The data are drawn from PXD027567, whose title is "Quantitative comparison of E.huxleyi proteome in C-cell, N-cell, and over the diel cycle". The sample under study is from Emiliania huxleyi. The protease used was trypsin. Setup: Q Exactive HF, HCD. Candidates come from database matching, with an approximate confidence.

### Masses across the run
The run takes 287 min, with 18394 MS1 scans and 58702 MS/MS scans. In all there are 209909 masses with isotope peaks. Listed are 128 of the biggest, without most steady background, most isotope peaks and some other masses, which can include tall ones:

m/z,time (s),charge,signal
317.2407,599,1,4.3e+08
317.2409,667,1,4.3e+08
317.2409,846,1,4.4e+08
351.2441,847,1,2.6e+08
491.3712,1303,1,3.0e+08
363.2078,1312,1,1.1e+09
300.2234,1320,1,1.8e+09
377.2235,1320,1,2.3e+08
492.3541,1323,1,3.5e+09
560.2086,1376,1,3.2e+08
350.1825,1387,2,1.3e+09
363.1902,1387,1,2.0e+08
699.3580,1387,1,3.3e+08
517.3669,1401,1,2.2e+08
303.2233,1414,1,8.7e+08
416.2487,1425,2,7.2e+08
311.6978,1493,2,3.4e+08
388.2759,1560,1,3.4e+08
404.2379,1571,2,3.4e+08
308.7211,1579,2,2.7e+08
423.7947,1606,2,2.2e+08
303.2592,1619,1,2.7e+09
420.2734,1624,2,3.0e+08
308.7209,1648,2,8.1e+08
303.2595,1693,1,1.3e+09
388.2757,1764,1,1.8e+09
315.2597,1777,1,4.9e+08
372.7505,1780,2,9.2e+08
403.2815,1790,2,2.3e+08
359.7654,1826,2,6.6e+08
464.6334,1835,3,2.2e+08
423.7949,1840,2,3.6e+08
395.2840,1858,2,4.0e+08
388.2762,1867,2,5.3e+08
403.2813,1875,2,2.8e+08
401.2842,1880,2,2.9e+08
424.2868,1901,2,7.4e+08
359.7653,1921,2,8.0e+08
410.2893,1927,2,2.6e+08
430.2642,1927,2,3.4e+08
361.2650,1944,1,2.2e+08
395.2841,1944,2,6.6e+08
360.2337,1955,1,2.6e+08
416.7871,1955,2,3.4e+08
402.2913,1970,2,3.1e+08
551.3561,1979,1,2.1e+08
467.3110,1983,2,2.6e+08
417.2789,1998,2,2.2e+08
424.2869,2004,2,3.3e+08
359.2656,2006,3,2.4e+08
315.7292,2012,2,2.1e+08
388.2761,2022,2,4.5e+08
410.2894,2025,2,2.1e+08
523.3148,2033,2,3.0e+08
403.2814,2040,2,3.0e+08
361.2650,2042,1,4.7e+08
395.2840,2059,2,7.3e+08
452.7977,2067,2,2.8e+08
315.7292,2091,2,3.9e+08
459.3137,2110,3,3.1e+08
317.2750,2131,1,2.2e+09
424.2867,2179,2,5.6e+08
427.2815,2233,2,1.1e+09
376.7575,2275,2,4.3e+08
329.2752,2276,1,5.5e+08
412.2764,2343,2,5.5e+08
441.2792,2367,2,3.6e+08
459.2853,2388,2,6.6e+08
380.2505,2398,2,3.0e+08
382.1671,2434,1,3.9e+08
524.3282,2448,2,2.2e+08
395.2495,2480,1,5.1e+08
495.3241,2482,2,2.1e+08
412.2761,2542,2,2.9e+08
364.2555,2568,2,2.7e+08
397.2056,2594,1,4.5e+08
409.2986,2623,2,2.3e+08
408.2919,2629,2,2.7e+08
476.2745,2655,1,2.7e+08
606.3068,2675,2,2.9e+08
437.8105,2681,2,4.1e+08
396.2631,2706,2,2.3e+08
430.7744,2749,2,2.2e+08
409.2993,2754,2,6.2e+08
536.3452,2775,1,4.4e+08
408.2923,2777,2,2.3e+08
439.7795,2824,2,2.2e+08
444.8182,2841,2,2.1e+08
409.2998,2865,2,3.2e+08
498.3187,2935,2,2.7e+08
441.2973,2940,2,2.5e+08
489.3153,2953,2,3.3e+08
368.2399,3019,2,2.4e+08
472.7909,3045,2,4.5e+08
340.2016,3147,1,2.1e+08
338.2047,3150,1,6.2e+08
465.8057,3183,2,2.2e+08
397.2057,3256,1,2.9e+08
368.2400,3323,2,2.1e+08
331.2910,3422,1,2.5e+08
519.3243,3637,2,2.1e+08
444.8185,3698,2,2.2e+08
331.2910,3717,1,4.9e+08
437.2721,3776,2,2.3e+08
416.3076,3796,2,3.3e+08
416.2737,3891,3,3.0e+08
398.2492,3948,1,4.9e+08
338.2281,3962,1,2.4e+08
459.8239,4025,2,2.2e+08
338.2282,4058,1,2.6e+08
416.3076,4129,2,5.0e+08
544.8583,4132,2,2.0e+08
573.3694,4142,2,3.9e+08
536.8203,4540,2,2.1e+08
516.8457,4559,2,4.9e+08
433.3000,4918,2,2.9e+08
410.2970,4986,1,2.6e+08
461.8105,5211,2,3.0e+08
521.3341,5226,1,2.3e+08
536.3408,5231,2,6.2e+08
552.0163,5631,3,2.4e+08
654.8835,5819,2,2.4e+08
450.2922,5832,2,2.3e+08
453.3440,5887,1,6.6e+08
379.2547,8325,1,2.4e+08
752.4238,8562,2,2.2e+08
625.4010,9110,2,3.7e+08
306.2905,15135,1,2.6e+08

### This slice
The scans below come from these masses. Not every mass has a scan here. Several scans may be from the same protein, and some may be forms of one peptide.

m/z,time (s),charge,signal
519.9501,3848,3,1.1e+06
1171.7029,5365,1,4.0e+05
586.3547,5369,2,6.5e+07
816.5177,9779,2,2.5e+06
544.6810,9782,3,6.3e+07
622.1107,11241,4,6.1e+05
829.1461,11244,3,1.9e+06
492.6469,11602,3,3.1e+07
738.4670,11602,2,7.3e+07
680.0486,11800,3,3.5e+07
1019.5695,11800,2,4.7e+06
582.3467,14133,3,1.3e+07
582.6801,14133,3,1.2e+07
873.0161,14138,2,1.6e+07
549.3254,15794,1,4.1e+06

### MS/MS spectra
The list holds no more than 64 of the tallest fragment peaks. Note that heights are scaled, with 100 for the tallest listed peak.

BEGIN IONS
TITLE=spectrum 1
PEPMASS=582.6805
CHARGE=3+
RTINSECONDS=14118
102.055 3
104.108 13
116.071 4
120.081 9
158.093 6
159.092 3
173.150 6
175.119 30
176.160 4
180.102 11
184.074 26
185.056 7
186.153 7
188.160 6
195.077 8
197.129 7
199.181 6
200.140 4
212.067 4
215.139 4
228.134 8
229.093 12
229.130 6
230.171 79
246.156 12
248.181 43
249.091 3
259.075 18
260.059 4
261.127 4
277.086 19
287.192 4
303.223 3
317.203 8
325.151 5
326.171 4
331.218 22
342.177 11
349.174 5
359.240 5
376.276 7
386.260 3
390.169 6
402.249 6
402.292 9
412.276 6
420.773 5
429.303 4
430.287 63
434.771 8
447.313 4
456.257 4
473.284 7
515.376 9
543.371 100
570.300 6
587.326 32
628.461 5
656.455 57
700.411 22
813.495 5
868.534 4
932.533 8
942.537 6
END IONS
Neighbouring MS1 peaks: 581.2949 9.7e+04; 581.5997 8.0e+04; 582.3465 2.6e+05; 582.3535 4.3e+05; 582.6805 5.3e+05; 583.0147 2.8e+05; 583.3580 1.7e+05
Marked peaks: 175.119 (y1 +R), 246.156 (y2 +A), 359.240 (y3 +I), 473.284 (y4 +N), 587.326 (y5 +N), 700.411 (y6 +I), 813.495 (y7 +L), 942.537 (y8 +E), 331.218 (b1 +[+229.1629]-T), 430.287 (b2 +V), 543.371 (b3 +L), 656.455 (b4 +I), 932.533 (b6 +M[+15.9949]E), 158.093 (y1-NH3), 229.130 (y2-NH3), 456.257 (y4-NH3), 570.300 (y5-NH3), 412.276 (b2-H2O), 868.534 (b6-CH4SO), 303.223 (a1), 402.292 (a2), 515.376 (a3), 628.461 (a4), 200.140 (IN-CO internal), 228.134 (IN internal), 229.093 (NN internal), 249.091 (M[+15.9949]E-CO internal), 259.075 (M[+15.9949]E-H2O internal), 261.127 (IM[+15.9949] internal), 277.086 (M[+15.9949]E internal), 342.177 (INN internal), 390.169 (IM[+15.9949]E internal), 102.055 (imm E), 230.171 (tag ion)
Match: [+229.1629]-TVLIM[+15.9949]ELINNIAR as its M+1 isotope
ID confidence: 0.99

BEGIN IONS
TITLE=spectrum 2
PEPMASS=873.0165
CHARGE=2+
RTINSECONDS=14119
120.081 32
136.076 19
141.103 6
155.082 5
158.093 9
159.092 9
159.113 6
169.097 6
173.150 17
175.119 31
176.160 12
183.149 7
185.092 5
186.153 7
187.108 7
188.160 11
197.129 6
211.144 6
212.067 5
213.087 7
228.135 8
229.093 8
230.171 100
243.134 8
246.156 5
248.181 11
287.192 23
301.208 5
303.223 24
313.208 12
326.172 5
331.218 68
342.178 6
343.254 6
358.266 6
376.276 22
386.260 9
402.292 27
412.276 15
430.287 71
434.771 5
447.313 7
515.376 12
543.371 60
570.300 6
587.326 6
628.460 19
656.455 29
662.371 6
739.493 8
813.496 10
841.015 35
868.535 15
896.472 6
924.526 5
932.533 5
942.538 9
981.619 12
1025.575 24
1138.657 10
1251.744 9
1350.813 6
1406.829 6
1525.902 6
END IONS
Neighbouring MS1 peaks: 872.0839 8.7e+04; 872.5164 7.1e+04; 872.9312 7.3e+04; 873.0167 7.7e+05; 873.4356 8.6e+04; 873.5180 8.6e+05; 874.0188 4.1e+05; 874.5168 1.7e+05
Marked peaks: 175.119 (y1 +R), 246.156 (y2 +A), 587.326 (y5 +NNI), 813.496 (y7 +LI), 942.538 (y8 +E), 331.218 (b1 +[+229.1629]-T), 430.287 (b2 +V), 543.371 (b3 +L), 656.455 (b4 +I), 932.533 (b6 +M[+15.9949]E), 158.093 (y1-NH3), 570.300 (y5-NH3), 924.526 (y8-H2O), 1025.575 (y9-CH4SO), 1138.657 (y10-CH4SO), 1251.744 (y11-CH4SO), 1350.813 (y12-CH4SO), 412.276 (b2-H2O), 739.493 (b5-CH4SO), 868.535 (b6-CH4SO), 981.619 (b7-CH4SO), 303.223 (a1), 402.292 (a2), 515.376 (a3), 628.460 (a4), 841.015 (p-CH4SO 2+), 228.135 (IN internal), 229.093 (NN internal), 243.134 (EL internal), 342.178 (INN internal), 230.171 (tag ion)
Match: [+229.1629]-TVLIM[+15.9949]ELINNIAR
ID confidence: 0.99

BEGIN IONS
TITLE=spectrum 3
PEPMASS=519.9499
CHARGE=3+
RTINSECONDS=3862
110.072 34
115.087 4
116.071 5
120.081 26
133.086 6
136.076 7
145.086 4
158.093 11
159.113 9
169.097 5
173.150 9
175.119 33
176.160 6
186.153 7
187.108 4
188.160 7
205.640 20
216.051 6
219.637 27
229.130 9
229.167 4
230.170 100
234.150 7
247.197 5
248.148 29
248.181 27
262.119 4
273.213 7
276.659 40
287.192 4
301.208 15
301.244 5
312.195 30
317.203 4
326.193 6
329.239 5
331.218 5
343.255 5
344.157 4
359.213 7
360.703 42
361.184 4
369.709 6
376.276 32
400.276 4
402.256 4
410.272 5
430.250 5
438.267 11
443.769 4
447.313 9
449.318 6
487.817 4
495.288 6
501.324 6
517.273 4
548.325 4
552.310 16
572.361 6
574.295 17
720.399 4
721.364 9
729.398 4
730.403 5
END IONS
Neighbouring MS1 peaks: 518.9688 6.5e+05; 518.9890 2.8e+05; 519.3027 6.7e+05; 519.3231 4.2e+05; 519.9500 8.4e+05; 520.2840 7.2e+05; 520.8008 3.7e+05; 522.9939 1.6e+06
Marked peaks: 175.119 (y1 +R), 361.184 (y3 +GE), 517.273 (y5 +GV), 574.295 (y6 +G), 721.364 (y7 +F), 301.208 (b1 +[+229.1629]-A), 438.267 (b2 +H), 219.637 (b2 2+), 495.288 (b3 +G), 248.148 (b3 2+), 552.310 (b4 +G), 276.659 (b4 2+), 326.193 (b5 2+ +V), 369.709 (b6 2+ +S), 158.093 (y1-NH3), 344.157 (y3-NH3), 720.399 (b6-H2O), 360.703 (b6-H2O 2+), 273.213 (a1), 410.272 (a2), 159.113 (VS-CO internal), 169.097 (VS-H2O internal), 187.108 (VS internal), 262.119 (FGG internal), 110.072 (imm H), 120.081 (imm F), 230.170 (tag ion)
Match: [+229.1629]-AHGGVSVFGGVGER
ID confidence: 0.99

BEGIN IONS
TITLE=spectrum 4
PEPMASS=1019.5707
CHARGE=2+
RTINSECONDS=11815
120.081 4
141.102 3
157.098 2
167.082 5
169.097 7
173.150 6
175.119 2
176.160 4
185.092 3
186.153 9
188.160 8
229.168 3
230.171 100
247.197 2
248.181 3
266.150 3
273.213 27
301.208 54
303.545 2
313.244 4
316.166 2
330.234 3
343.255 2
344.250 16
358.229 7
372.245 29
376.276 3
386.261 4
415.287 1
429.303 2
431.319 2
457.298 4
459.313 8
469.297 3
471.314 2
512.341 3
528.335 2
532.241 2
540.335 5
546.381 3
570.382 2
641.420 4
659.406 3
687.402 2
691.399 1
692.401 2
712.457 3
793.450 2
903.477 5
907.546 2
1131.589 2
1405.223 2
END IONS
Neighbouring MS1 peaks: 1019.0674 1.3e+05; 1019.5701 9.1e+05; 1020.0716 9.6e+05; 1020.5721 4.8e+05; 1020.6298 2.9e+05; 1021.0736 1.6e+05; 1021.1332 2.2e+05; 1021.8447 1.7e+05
Marked peaks: 907.546 (y6), 301.208 (b1 +[+229.1629]-A), 372.245 (b2 +A), 469.297 (b3 +P), 540.335 (b4 +A), 687.402 (b5 +F), 903.477 (b7 +TD), 1131.589 (b9 +LD), 273.213 (a1), 344.250 (a2), 512.341 (a4), 659.406 (a5), 316.166 (PAF internal), 532.241 (PAFTD internal), 641.420 (K[+229.1629]PSV internal), 120.081 (imm F), 230.171 (tag ion)
Match: [+229.1629]-AAPAFTDLDTK[+229.1629]PSVF
ID confidence: 0.99

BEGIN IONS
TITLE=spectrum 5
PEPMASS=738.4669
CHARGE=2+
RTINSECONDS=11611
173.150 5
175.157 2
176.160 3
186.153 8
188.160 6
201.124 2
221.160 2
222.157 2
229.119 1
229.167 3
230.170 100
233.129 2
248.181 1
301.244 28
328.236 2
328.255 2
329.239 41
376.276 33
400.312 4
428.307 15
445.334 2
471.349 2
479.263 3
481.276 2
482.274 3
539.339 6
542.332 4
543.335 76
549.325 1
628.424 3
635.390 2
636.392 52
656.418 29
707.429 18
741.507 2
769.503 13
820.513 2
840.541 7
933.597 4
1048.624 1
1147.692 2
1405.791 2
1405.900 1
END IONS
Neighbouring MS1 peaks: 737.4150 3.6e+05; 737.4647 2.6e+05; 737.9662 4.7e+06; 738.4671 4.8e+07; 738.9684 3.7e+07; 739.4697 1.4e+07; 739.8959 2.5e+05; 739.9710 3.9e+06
Marked peaks: 376.276 (y1 +K[+229.1629]), 539.339 (y2 +Y), 636.392 (y3 +P), 707.429 (y4 +A), 820.513 (y5 +L), 933.597 (y6 +L), 1048.624 (y7 +D), 1147.692 (y8 +V), 329.239 (b1 +[+229.1629]-V), 428.307 (b2 +V), 543.335 (b3 +D), 656.418 (b4 +L), 769.503 (b5 +L), 840.541 (b6 +A), 301.244 (a1), 400.312 (a2), 628.424 (a4), 741.507 (a5), 201.124 (DL-CO internal), 229.119 (DL internal), 230.170 (tag ion)
Match: [+229.1629]-VVDLLAPYK[+229.1629]
ID confidence: 0.99

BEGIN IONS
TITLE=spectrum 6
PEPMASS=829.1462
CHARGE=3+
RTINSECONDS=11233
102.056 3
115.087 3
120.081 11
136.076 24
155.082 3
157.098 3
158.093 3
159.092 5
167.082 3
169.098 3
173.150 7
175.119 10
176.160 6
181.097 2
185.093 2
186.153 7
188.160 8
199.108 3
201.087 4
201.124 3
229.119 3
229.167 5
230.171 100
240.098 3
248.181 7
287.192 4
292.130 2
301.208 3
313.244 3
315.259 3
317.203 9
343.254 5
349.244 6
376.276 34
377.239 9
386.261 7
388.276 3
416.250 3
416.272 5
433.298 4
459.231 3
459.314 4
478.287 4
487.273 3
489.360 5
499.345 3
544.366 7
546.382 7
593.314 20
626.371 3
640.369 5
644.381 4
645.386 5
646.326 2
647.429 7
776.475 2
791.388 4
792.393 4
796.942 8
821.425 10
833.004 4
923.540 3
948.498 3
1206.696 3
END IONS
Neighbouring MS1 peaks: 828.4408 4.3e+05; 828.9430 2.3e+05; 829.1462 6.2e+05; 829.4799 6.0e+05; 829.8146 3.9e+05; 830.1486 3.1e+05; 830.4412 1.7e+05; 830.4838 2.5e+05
Marked peaks: 376.276 (y1 +K[+229.1629]), 489.360 (y2 +I), 546.382 (y3 +G), 647.429 (y4 +T), 776.475 (y5 +E), 923.540 (y6 +F), 1206.696 (y9 +PSV), 833.004 (y11 2+ +TK[+229.1629]), 377.239 (b1 +[+229.1629]-F), 478.287 (b2 +T), 593.314 (b3 +D), 821.425 (b5 +LD), 640.369 (b7 2+ +TK[+229.1629]), 349.244 (a1), 102.056 (imm E), 120.081 (imm F), 230.171 (tag ion)
Match: [+229.1629]-FTDLDTK[+229.1629]PSVFETGIK[+229.1629]
ID confidence: 0.99

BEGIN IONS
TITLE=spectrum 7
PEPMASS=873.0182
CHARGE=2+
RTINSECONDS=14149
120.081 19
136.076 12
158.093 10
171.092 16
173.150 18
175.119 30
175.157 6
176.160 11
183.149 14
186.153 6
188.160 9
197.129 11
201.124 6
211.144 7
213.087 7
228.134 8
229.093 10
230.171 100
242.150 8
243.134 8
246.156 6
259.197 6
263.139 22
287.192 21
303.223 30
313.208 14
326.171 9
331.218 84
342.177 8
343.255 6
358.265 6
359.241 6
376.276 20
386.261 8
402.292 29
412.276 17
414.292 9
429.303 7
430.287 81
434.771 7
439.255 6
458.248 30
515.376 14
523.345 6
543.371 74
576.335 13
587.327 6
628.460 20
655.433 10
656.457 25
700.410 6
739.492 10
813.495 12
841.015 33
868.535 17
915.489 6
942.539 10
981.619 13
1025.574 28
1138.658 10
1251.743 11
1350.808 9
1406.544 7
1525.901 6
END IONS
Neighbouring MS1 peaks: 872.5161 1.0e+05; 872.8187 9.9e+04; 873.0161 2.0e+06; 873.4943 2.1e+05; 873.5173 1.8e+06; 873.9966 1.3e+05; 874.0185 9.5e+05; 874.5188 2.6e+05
Same precursor as scan 2. Recurring here: scan 2's b2, b3, b4, y1, y2, y5, y7 and y8.
Marked peaks: 175.119 (y1 +R), 246.156 (y2 +A), 359.241 (y3 +I), 587.327 (y5 +NN), 700.410 (y6 +I), 813.495 (y7 +L), 942.539 (y8 +E), 331.218 (b1 +[+229.1629]-T), 430.287 (b2 +V), 543.371 (b3 +L), 656.457 (b4 +I), 158.093 (y1-NH3), 1025.574 (y9-CH4SO), 1138.658 (y10-CH4SO), 1251.743 (y11-CH4SO), 1350.808 (y12-CH4SO), 412.276 (b2-H2O), 739.492 (b5-CH4SO), 868.535 (b6-CH4SO), 981.619 (b7-CH4SO), 303.223 (a1), 402.292 (a2), 515.376 (a3), 628.460 (a4), 841.015 (p-CH4SO 2+), 228.134 (IN internal), 229.093 (NN internal), 243.134 (EL internal), 342.177 (INN internal), 230.171 (tag ion)
Match: [+229.1629]-TVLIM[+15.9949]ELINNIAR
ID confidence: 0.99

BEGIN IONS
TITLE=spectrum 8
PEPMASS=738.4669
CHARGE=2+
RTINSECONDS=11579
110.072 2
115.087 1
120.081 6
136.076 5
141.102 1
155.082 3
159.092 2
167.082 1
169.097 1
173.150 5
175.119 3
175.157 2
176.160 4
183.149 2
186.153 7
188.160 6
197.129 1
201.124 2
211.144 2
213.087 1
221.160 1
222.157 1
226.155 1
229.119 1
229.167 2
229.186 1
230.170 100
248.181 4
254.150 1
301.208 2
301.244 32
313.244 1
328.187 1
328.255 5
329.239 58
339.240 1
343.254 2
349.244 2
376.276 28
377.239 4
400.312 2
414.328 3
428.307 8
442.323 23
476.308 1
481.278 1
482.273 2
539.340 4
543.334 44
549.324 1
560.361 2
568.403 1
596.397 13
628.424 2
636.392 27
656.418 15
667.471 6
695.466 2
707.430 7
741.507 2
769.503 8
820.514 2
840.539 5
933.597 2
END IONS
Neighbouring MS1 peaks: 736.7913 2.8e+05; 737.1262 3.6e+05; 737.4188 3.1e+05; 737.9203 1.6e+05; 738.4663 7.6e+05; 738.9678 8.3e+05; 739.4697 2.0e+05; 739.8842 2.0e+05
The same precursor as scan 5. Recurring here: scan 5's b5, b6, y1, y2, y3, y4, y5 and y6.
Marked peaks: 376.276 (y1 +K[+229.1629]), 539.340 (y2 +Y), 636.392 (y3 +P), 707.430 (y4 +A), 820.514 (y5 +L), 933.597 (y6 +L), 329.239 (b1 +[+229.1629]-V), 428.307 (b2 +V), 543.334 (b3 +D), 656.418 (b4 +L), 769.503 (b5 +L), 840.539 (b6 +A), 301.244 (a1), 400.312 (a2), 628.424 (a4), 741.507 (a5), 141.102 (AP-CO internal), 169.097 (AP internal), 201.124 (DL-CO internal), 229.119 (DL internal), 328.187 (VDL internal), 136.076 (imm Y), 230.170 (tag ion)
Match: [+229.1629]-VVDLLAPYK[+229.1629]
ID confidence: 0.99

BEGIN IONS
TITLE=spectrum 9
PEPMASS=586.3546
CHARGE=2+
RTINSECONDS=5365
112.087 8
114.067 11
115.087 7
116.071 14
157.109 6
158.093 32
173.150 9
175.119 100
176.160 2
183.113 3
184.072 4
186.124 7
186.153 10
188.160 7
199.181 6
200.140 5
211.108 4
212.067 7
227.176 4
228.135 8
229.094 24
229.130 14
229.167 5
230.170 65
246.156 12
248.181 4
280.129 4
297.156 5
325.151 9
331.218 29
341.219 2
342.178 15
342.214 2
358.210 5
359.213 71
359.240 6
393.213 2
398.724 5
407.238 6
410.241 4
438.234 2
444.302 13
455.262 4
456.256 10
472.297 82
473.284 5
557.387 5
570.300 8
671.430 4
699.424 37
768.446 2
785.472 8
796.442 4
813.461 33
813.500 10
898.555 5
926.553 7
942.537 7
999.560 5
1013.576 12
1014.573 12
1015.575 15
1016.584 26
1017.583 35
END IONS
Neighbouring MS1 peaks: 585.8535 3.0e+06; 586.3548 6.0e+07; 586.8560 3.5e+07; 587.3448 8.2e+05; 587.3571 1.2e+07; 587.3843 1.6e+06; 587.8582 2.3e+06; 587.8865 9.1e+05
Relative to scan 2, the neutral mass is about 573.32 Da lighter. The peaks in common include scan 2's y1, y2 and y7. Moved by the same mass: scan 2's b6 to 359.213 (b1 here).
Marked peaks: 175.119 (y1 +R), 246.156 (y2 +A), 359.240 (y3 +I), 473.284 (y4 +N), 813.500 (y7 +LIN), 359.213 (b1 +[+229.1629]-E), 472.297 (b2 +L), 699.424 (b4 +IN), 813.461 (b5 +N), 926.553 (b6 +I), 157.109 (y1-H2O), 158.093 (y1-NH3), 229.130 (y2-NH3), 342.214 (y3-NH3), 456.256 (y4-NH3), 570.300 (y5-NH3), 796.442 (b5-NH3), 331.218 (a1), 444.302 (a2), 557.387 (a3), 671.430 (a4), 785.472 (a5), 898.555 (a6), 199.181 (LI-CO internal), 200.140 (IN-CO internal), 227.176 (LI internal), 228.135 (IN internal), 229.094 (NN internal), 341.219 (LIN internal), 342.178 (INN internal), 455.262 (LINN internal), 112.087 (imm R-NH3), 230.170 (tag ion)
Match: [+229.1629]-ELINNIAR
ID confidence: 0.99

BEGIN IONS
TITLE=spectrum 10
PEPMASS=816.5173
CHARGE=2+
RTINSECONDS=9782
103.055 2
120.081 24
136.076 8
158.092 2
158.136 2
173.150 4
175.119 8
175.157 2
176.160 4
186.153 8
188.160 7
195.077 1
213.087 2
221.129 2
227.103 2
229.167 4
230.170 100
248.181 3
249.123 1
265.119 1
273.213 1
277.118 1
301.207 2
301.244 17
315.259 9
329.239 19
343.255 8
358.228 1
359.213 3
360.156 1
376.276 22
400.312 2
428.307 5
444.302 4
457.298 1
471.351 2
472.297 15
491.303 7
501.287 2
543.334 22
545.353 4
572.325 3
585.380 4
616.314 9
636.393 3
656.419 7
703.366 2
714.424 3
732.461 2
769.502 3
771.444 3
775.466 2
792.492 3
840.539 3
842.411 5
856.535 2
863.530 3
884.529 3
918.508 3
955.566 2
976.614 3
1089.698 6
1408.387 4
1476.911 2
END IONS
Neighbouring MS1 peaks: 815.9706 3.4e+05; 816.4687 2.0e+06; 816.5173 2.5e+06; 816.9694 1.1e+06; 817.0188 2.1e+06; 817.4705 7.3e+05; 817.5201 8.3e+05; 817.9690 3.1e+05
Against scan 5, the neutral mass is about 156.10 Da heavier. The peaks in common include scan 5's b1, b2, b3, b4, b5 and b6. Shifted by that mass: that scan's y3 to 792.492 (y4 here), y4 to 863.530 (y5 here), y5 to 976.614 (y6 here), y6 to 1089.698 (y7 here).
Marked peaks: 175.119 (y1 +R), 792.492 (y4 +PYK[+229.1629]), 863.530 (y5 +A), 976.614 (y6 +L), 1089.698 (y7 +L), 545.353 (y7 2+), 329.239 (b1 +[+229.1629]-V), 428.307 (b2 +V), 543.334 (b3 +D), 656.419 (b4 +L), 769.502 (b5 +L), 840.539 (b6 +A), 158.092 (y1-NH3), 775.466 (y4-NH3), 301.244 (a1), 400.312 (a2), 136.076 (imm Y), 230.170 (tag ion)
Match: [+229.1629]-VVDLLAPYK[+229.1629]R
ID confidence: 0.99

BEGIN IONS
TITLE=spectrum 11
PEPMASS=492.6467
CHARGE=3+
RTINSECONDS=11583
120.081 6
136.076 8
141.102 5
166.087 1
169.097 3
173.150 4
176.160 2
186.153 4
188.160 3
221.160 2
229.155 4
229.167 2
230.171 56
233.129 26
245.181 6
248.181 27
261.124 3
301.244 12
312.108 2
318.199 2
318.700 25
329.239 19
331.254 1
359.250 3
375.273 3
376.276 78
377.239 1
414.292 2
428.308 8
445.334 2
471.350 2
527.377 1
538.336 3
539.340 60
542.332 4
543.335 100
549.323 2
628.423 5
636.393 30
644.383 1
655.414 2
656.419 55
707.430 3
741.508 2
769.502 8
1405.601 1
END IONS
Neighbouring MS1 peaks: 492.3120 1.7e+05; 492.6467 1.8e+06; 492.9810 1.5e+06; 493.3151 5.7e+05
The same neutral mass as scan 5, at another charge and at about the same time. Recurring here: scan 5's b2, b3, b4, b5, y1, y2, y3 and y4.
Marked peaks: 376.276 (y1 +K[+229.1629]), 539.340 (y2 +Y), 636.393 (y3 +P), 318.700 (y3 2+), 707.430 (y4 +A), 329.239 (b1 +[+229.1629]-V), 428.308 (b2 +V), 543.335 (b3 +D), 656.419 (b4 +L), 769.502 (b5 +L), 359.250 (y1-NH3), 301.244 (a1), 628.423 (a4), 741.508 (a5), 141.102 (AP-CO internal), 169.097 (AP internal), 233.129 (PY-CO internal), 261.124 (PY internal), 136.076 (imm Y), 230.171 (tag ion)
Match: [+229.1629]-VVDLLAPYK[+229.1629]
ID confidence: 0.99

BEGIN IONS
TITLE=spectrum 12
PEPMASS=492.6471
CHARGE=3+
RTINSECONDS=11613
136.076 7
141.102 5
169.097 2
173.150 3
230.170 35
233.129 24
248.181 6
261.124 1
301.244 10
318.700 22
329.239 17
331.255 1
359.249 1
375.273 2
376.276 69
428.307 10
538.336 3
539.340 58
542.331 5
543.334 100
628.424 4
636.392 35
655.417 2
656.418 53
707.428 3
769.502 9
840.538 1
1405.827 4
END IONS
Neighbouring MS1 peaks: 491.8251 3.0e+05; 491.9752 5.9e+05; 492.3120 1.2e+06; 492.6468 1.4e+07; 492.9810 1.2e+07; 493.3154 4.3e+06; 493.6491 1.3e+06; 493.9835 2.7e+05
The same neutral mass as scan 5, in a different charge state and at about the same time. The peaks in common include that scan's b3, b4, b5, b6, y1, y2, y3 and y4.
Marked peaks: 376.276 (y1 +K[+229.1629]), 539.340 (y2 +Y), 636.392 (y3 +P), 318.700 (y3 2+), 707.428 (y4 +A), 329.239 (b1 +[+229.1629]-V), 428.307 (b2 +V), 543.334 (b3 +D), 656.418 (b4 +L), 769.502 (b5 +L), 840.538 (b6 +A), 359.249 (y1-NH3), 301.244 (a1), 628.424 (a4), 141.102 (AP-CO internal), 169.097 (AP internal), 233.129 (PY-CO internal), 261.124 (PY internal), 136.076 (imm Y), 230.170 (tag ion)
Match: [+229.1629]-VVDLLAPYK[+229.1629]
ID confidence: 0.99

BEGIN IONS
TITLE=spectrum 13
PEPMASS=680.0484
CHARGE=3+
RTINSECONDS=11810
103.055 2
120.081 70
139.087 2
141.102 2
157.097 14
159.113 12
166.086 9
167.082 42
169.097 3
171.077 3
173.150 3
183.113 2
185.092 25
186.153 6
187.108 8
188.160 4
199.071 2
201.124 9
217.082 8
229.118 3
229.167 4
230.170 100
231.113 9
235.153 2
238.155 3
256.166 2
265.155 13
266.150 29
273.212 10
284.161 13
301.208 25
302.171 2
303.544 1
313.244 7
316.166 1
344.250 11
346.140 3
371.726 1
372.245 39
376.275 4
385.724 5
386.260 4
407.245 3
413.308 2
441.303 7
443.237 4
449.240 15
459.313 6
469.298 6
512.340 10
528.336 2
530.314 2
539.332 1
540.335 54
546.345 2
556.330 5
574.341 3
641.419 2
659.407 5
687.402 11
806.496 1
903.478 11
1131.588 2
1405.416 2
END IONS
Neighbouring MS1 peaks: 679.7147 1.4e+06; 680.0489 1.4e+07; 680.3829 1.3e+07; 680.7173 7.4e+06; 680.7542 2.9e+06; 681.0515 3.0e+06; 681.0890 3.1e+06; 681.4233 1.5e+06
The same neutral mass as scan 4, in a different charge state and at about the same time. Shared peaks include that scan's b1, b2, b3, b4, b5, b7 and b9.
Marked peaks: 166.086 (y1 +F), 265.155 (y2 +V), 449.240 (y4 +PS), 806.496 (y5 +K[+229.1629]), 301.208 (b1 +[+229.1629]-A), 372.245 (b2 +A), 469.298 (b3 +P), 540.335 (b4 +A), 687.402 (b5 +F), 903.478 (b7 +TD), 1131.588 (b9 +LD), 273.212 (a1), 344.250 (a2), 441.303 (a3), 512.340 (a4), 659.407 (a5), 141.102 (AP-CO internal), 157.097 (PS-CO internal), 159.113 (SV-CO internal), 167.082 (PS-H2O internal), 169.097 (AP internal), 185.092 (PS internal), 187.108 (SV internal), 199.071 (TD-H2O internal), 201.124 (DL-CO internal), 217.082 (TD internal), 229.118 (DL internal), 266.150 (PSV-H2O internal), 284.161 (PSV internal), 316.166 (PAF internal), 459.313 (TK[+229.1629] internal), 556.330 (DTK[+229.1629]-H2O internal), 574.341 (DTK[+229.1629] internal), 641.419 (K[+229.1629]PSV internal), 120.081 (imm F), 230.170 (tag ion)
Match: [+229.1629]-AAPAFTDLDTK[+229.1629]PSVF
ID confidence: 0.99

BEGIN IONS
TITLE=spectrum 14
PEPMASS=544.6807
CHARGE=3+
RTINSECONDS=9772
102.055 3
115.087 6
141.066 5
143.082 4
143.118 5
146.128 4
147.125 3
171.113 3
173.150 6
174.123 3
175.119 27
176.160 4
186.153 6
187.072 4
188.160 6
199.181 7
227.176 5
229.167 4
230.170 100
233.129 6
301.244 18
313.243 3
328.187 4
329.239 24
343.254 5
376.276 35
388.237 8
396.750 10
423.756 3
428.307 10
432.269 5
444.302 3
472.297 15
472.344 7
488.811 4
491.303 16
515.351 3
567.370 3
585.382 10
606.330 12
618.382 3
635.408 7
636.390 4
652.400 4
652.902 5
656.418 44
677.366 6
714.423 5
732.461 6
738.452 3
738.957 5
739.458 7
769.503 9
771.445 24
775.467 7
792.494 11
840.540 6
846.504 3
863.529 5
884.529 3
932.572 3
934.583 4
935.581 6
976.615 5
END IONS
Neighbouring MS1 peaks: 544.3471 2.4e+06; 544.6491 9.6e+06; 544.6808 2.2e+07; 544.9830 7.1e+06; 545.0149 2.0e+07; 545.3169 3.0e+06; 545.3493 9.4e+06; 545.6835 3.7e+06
The same neutral mass as scan 10, in a different charge state and at about the same time. Shared peaks include that scan's b2, b4, b5, b6, y1, y4, y5 and y6.
Marked peaks: 175.119 (y1 +R), 792.494 (y4 +PYK[+229.1629]), 396.750 (y4 2+), 863.529 (y5 +A), 432.269 (y5 2+), 976.615 (y6 +L), 488.811 (y6 2+), 652.400 (y9 2+ +VDL), 329.239 (b1 +[+229.1629]-V), 428.307 (b2 +V), 656.418 (b4 +DL), 769.503 (b5 +L), 840.540 (b6 +A), 515.351 (y2-NH3), 775.467 (y4-NH3), 388.237 (y4-NH3 2+), 846.504 (y5-NH3), 423.756 (y5-NH3 2+), 301.244 (a1), 328.187 (VDL internal), 618.382 (PYK[+229.1629] internal), 230.170 (tag ion), 652.902 (y9 2+ isotope)
Match: [+229.1629]-VVDLLAPYK[+229.1629]R
ID confidence: 0.99

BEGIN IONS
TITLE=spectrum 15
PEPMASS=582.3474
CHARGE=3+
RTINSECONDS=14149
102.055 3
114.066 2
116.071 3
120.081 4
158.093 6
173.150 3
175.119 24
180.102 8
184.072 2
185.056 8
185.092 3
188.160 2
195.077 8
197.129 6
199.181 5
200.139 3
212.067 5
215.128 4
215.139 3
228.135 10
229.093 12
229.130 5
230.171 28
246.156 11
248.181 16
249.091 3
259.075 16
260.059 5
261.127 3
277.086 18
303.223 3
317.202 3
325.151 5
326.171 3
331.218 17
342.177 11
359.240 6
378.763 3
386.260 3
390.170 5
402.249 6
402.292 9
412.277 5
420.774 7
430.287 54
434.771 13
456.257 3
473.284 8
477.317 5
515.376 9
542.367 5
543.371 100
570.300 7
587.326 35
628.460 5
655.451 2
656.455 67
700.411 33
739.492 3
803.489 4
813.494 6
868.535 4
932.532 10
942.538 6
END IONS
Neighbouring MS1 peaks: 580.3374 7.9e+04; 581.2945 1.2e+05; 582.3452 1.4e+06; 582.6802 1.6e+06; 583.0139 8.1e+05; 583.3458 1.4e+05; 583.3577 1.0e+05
Same neutral mass as scan 7, at another charge and at about the same time. The peaks in common include scan 7's b4, y1, y2, y3, y5, y6, y7 and y8.
Marked peaks: 175.119 (y1 +R), 246.156 (y2 +A), 359.240 (y3 +I), 473.284 (y4 +N), 587.326 (y5 +N), 700.411 (y6 +I), 813.494 (y7 +L), 942.538 (y8 +E), 331.218 (b1 +[+229.1629]-T), 430.287 (b2 +V), 543.371 (b3 +L), 656.455 (b4 +I), 803.489 (b5 +M[+15.9949]), 932.532 (b6 +E), 158.093 (y1-NH3), 229.130 (y2-NH3), 456.257 (y4-NH3), 570.300 (y5-NH3), 412.277 (b2-H2O), 739.492 (b5-CH4SO), 868.535 (b6-CH4SO), 303.223 (a1), 402.292 (a2), 515.376 (a3), 628.460 (a4), 200.139 (IN-CO internal), 228.135 (IN internal), 229.093 (NN internal), 249.091 (M[+15.9949]E-CO internal), 259.075 (M[+15.9949]E-H2O internal), 261.127 (IM[+15.9949] internal), 277.086 (M[+15.9949]E internal), 342.177 (INN internal), 390.170 (IM[+15.9949]E internal), 102.055 (imm E), 230.171 (tag ion)
Match: [+229.1629]-TVLIM[+15.9949]ELINNIAR
ID confidence: 0.99

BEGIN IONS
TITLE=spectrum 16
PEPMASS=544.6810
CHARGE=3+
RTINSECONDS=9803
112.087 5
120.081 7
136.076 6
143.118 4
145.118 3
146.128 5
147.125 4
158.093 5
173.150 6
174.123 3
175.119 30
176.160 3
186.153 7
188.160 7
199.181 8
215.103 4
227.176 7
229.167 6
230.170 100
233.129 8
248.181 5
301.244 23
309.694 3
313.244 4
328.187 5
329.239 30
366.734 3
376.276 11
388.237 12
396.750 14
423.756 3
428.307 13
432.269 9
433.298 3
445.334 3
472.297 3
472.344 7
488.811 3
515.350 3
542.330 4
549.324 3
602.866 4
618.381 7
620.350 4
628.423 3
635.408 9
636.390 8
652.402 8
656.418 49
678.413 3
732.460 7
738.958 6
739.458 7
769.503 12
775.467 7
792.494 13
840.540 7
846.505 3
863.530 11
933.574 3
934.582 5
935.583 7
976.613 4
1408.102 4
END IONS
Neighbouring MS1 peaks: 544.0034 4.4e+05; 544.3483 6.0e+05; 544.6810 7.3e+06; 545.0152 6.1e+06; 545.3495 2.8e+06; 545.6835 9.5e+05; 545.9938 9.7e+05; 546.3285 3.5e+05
Same precursor as scan 14. Recurring here: that scan's y1, y4, y4 2+, y5, y5 2+, y6, y6 2+ and y9 2+.
Marked peaks: 175.119 (y1 +R), 792.494 (y4 +PYK[+229.1629]), 396.750 (y4 2+), 863.530 (y5 +A), 432.269 (y5 2+), 976.613 (y6 +L), 488.811 (y6 2+), 602.866 (y8 2+ +DL), 652.402 (y9 2+ +V), 329.239 (b1 +[+229.1629]-V), 428.307 (b2 +V), 656.418 (b4 +DL), 769.503 (b5 +L), 840.540 (b6 +A), 158.093 (y1-NH3), 515.350 (y2-NH3), 678.413 (y3-NH3), 775.467 (y4-NH3), 388.237 (y4-NH3 2+), 846.505 (y5-NH3), 423.756 (y5-NH3 2+), 301.244 (a1), 628.423 (a4), 199.181 (LL-CO internal), 215.103 (VD internal), 227.176 (LL internal), 328.187 (VDL internal), 618.381 (PYK[+229.1629] internal), 112.087 (imm R-NH3), 136.076 (imm Y), 230.170 (tag ion)
Match: [+229.1629]-VVDLLAPYK[+229.1629]R
ID confidence: 0.99

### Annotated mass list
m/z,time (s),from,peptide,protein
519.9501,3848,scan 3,[+229.1629]-AHGGVSVFGGVGER,atpB
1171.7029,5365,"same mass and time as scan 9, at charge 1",[+229.1629]-ELINNIAR,atpB
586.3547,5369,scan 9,[+229.1629]-ELINNIAR,atpB
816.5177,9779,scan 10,[+229.1629]-VVDLLAPYK[+229.1629]R,atpB
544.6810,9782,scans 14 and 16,[+229.1629]-VVDLLAPYK[+229.1629]R,atpB
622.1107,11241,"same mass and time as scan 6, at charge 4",[+229.1629]-FTDLDTK[+229.1629]PSVFETGIK[+229.1629],atpB
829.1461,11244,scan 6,[+229.1629]-FTDLDTK[+229.1629]PSVFETGIK[+229.1629],atpB
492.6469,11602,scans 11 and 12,[+229.1629]-VVDLLAPYK[+229.1629],atpB
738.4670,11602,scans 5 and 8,[+229.1629]-VVDLLAPYK[+229.1629],atpB
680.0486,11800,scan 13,[+229.1629]-AAPAFTDLDTK[+229.1629]PSVF,atpB
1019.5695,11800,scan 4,[+229.1629]-AAPAFTDLDTK[+229.1629]PSVF,atpB
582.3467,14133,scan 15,[+229.1629]-TVLIM[+15.9949]ELINNIAR,atpB
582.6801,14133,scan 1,[+229.1629]-TVLIM[+15.9949]ELINNIAR as its M+1 isotope,atpB
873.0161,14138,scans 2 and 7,[+229.1629]-TVLIM[+15.9949]ELINNIAR,atpB
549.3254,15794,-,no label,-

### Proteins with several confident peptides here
- Scans 1, 2, 3, 4, 5, 6, 7, 8, 9, 10, 11, 12, 13, 14, 15 and 16: 7 peptides of ATP synthase subunit beta, chloroplastic (atpB, Q4G3C8). These scans cover residues 118-147 and 162-188 of its 476 residues.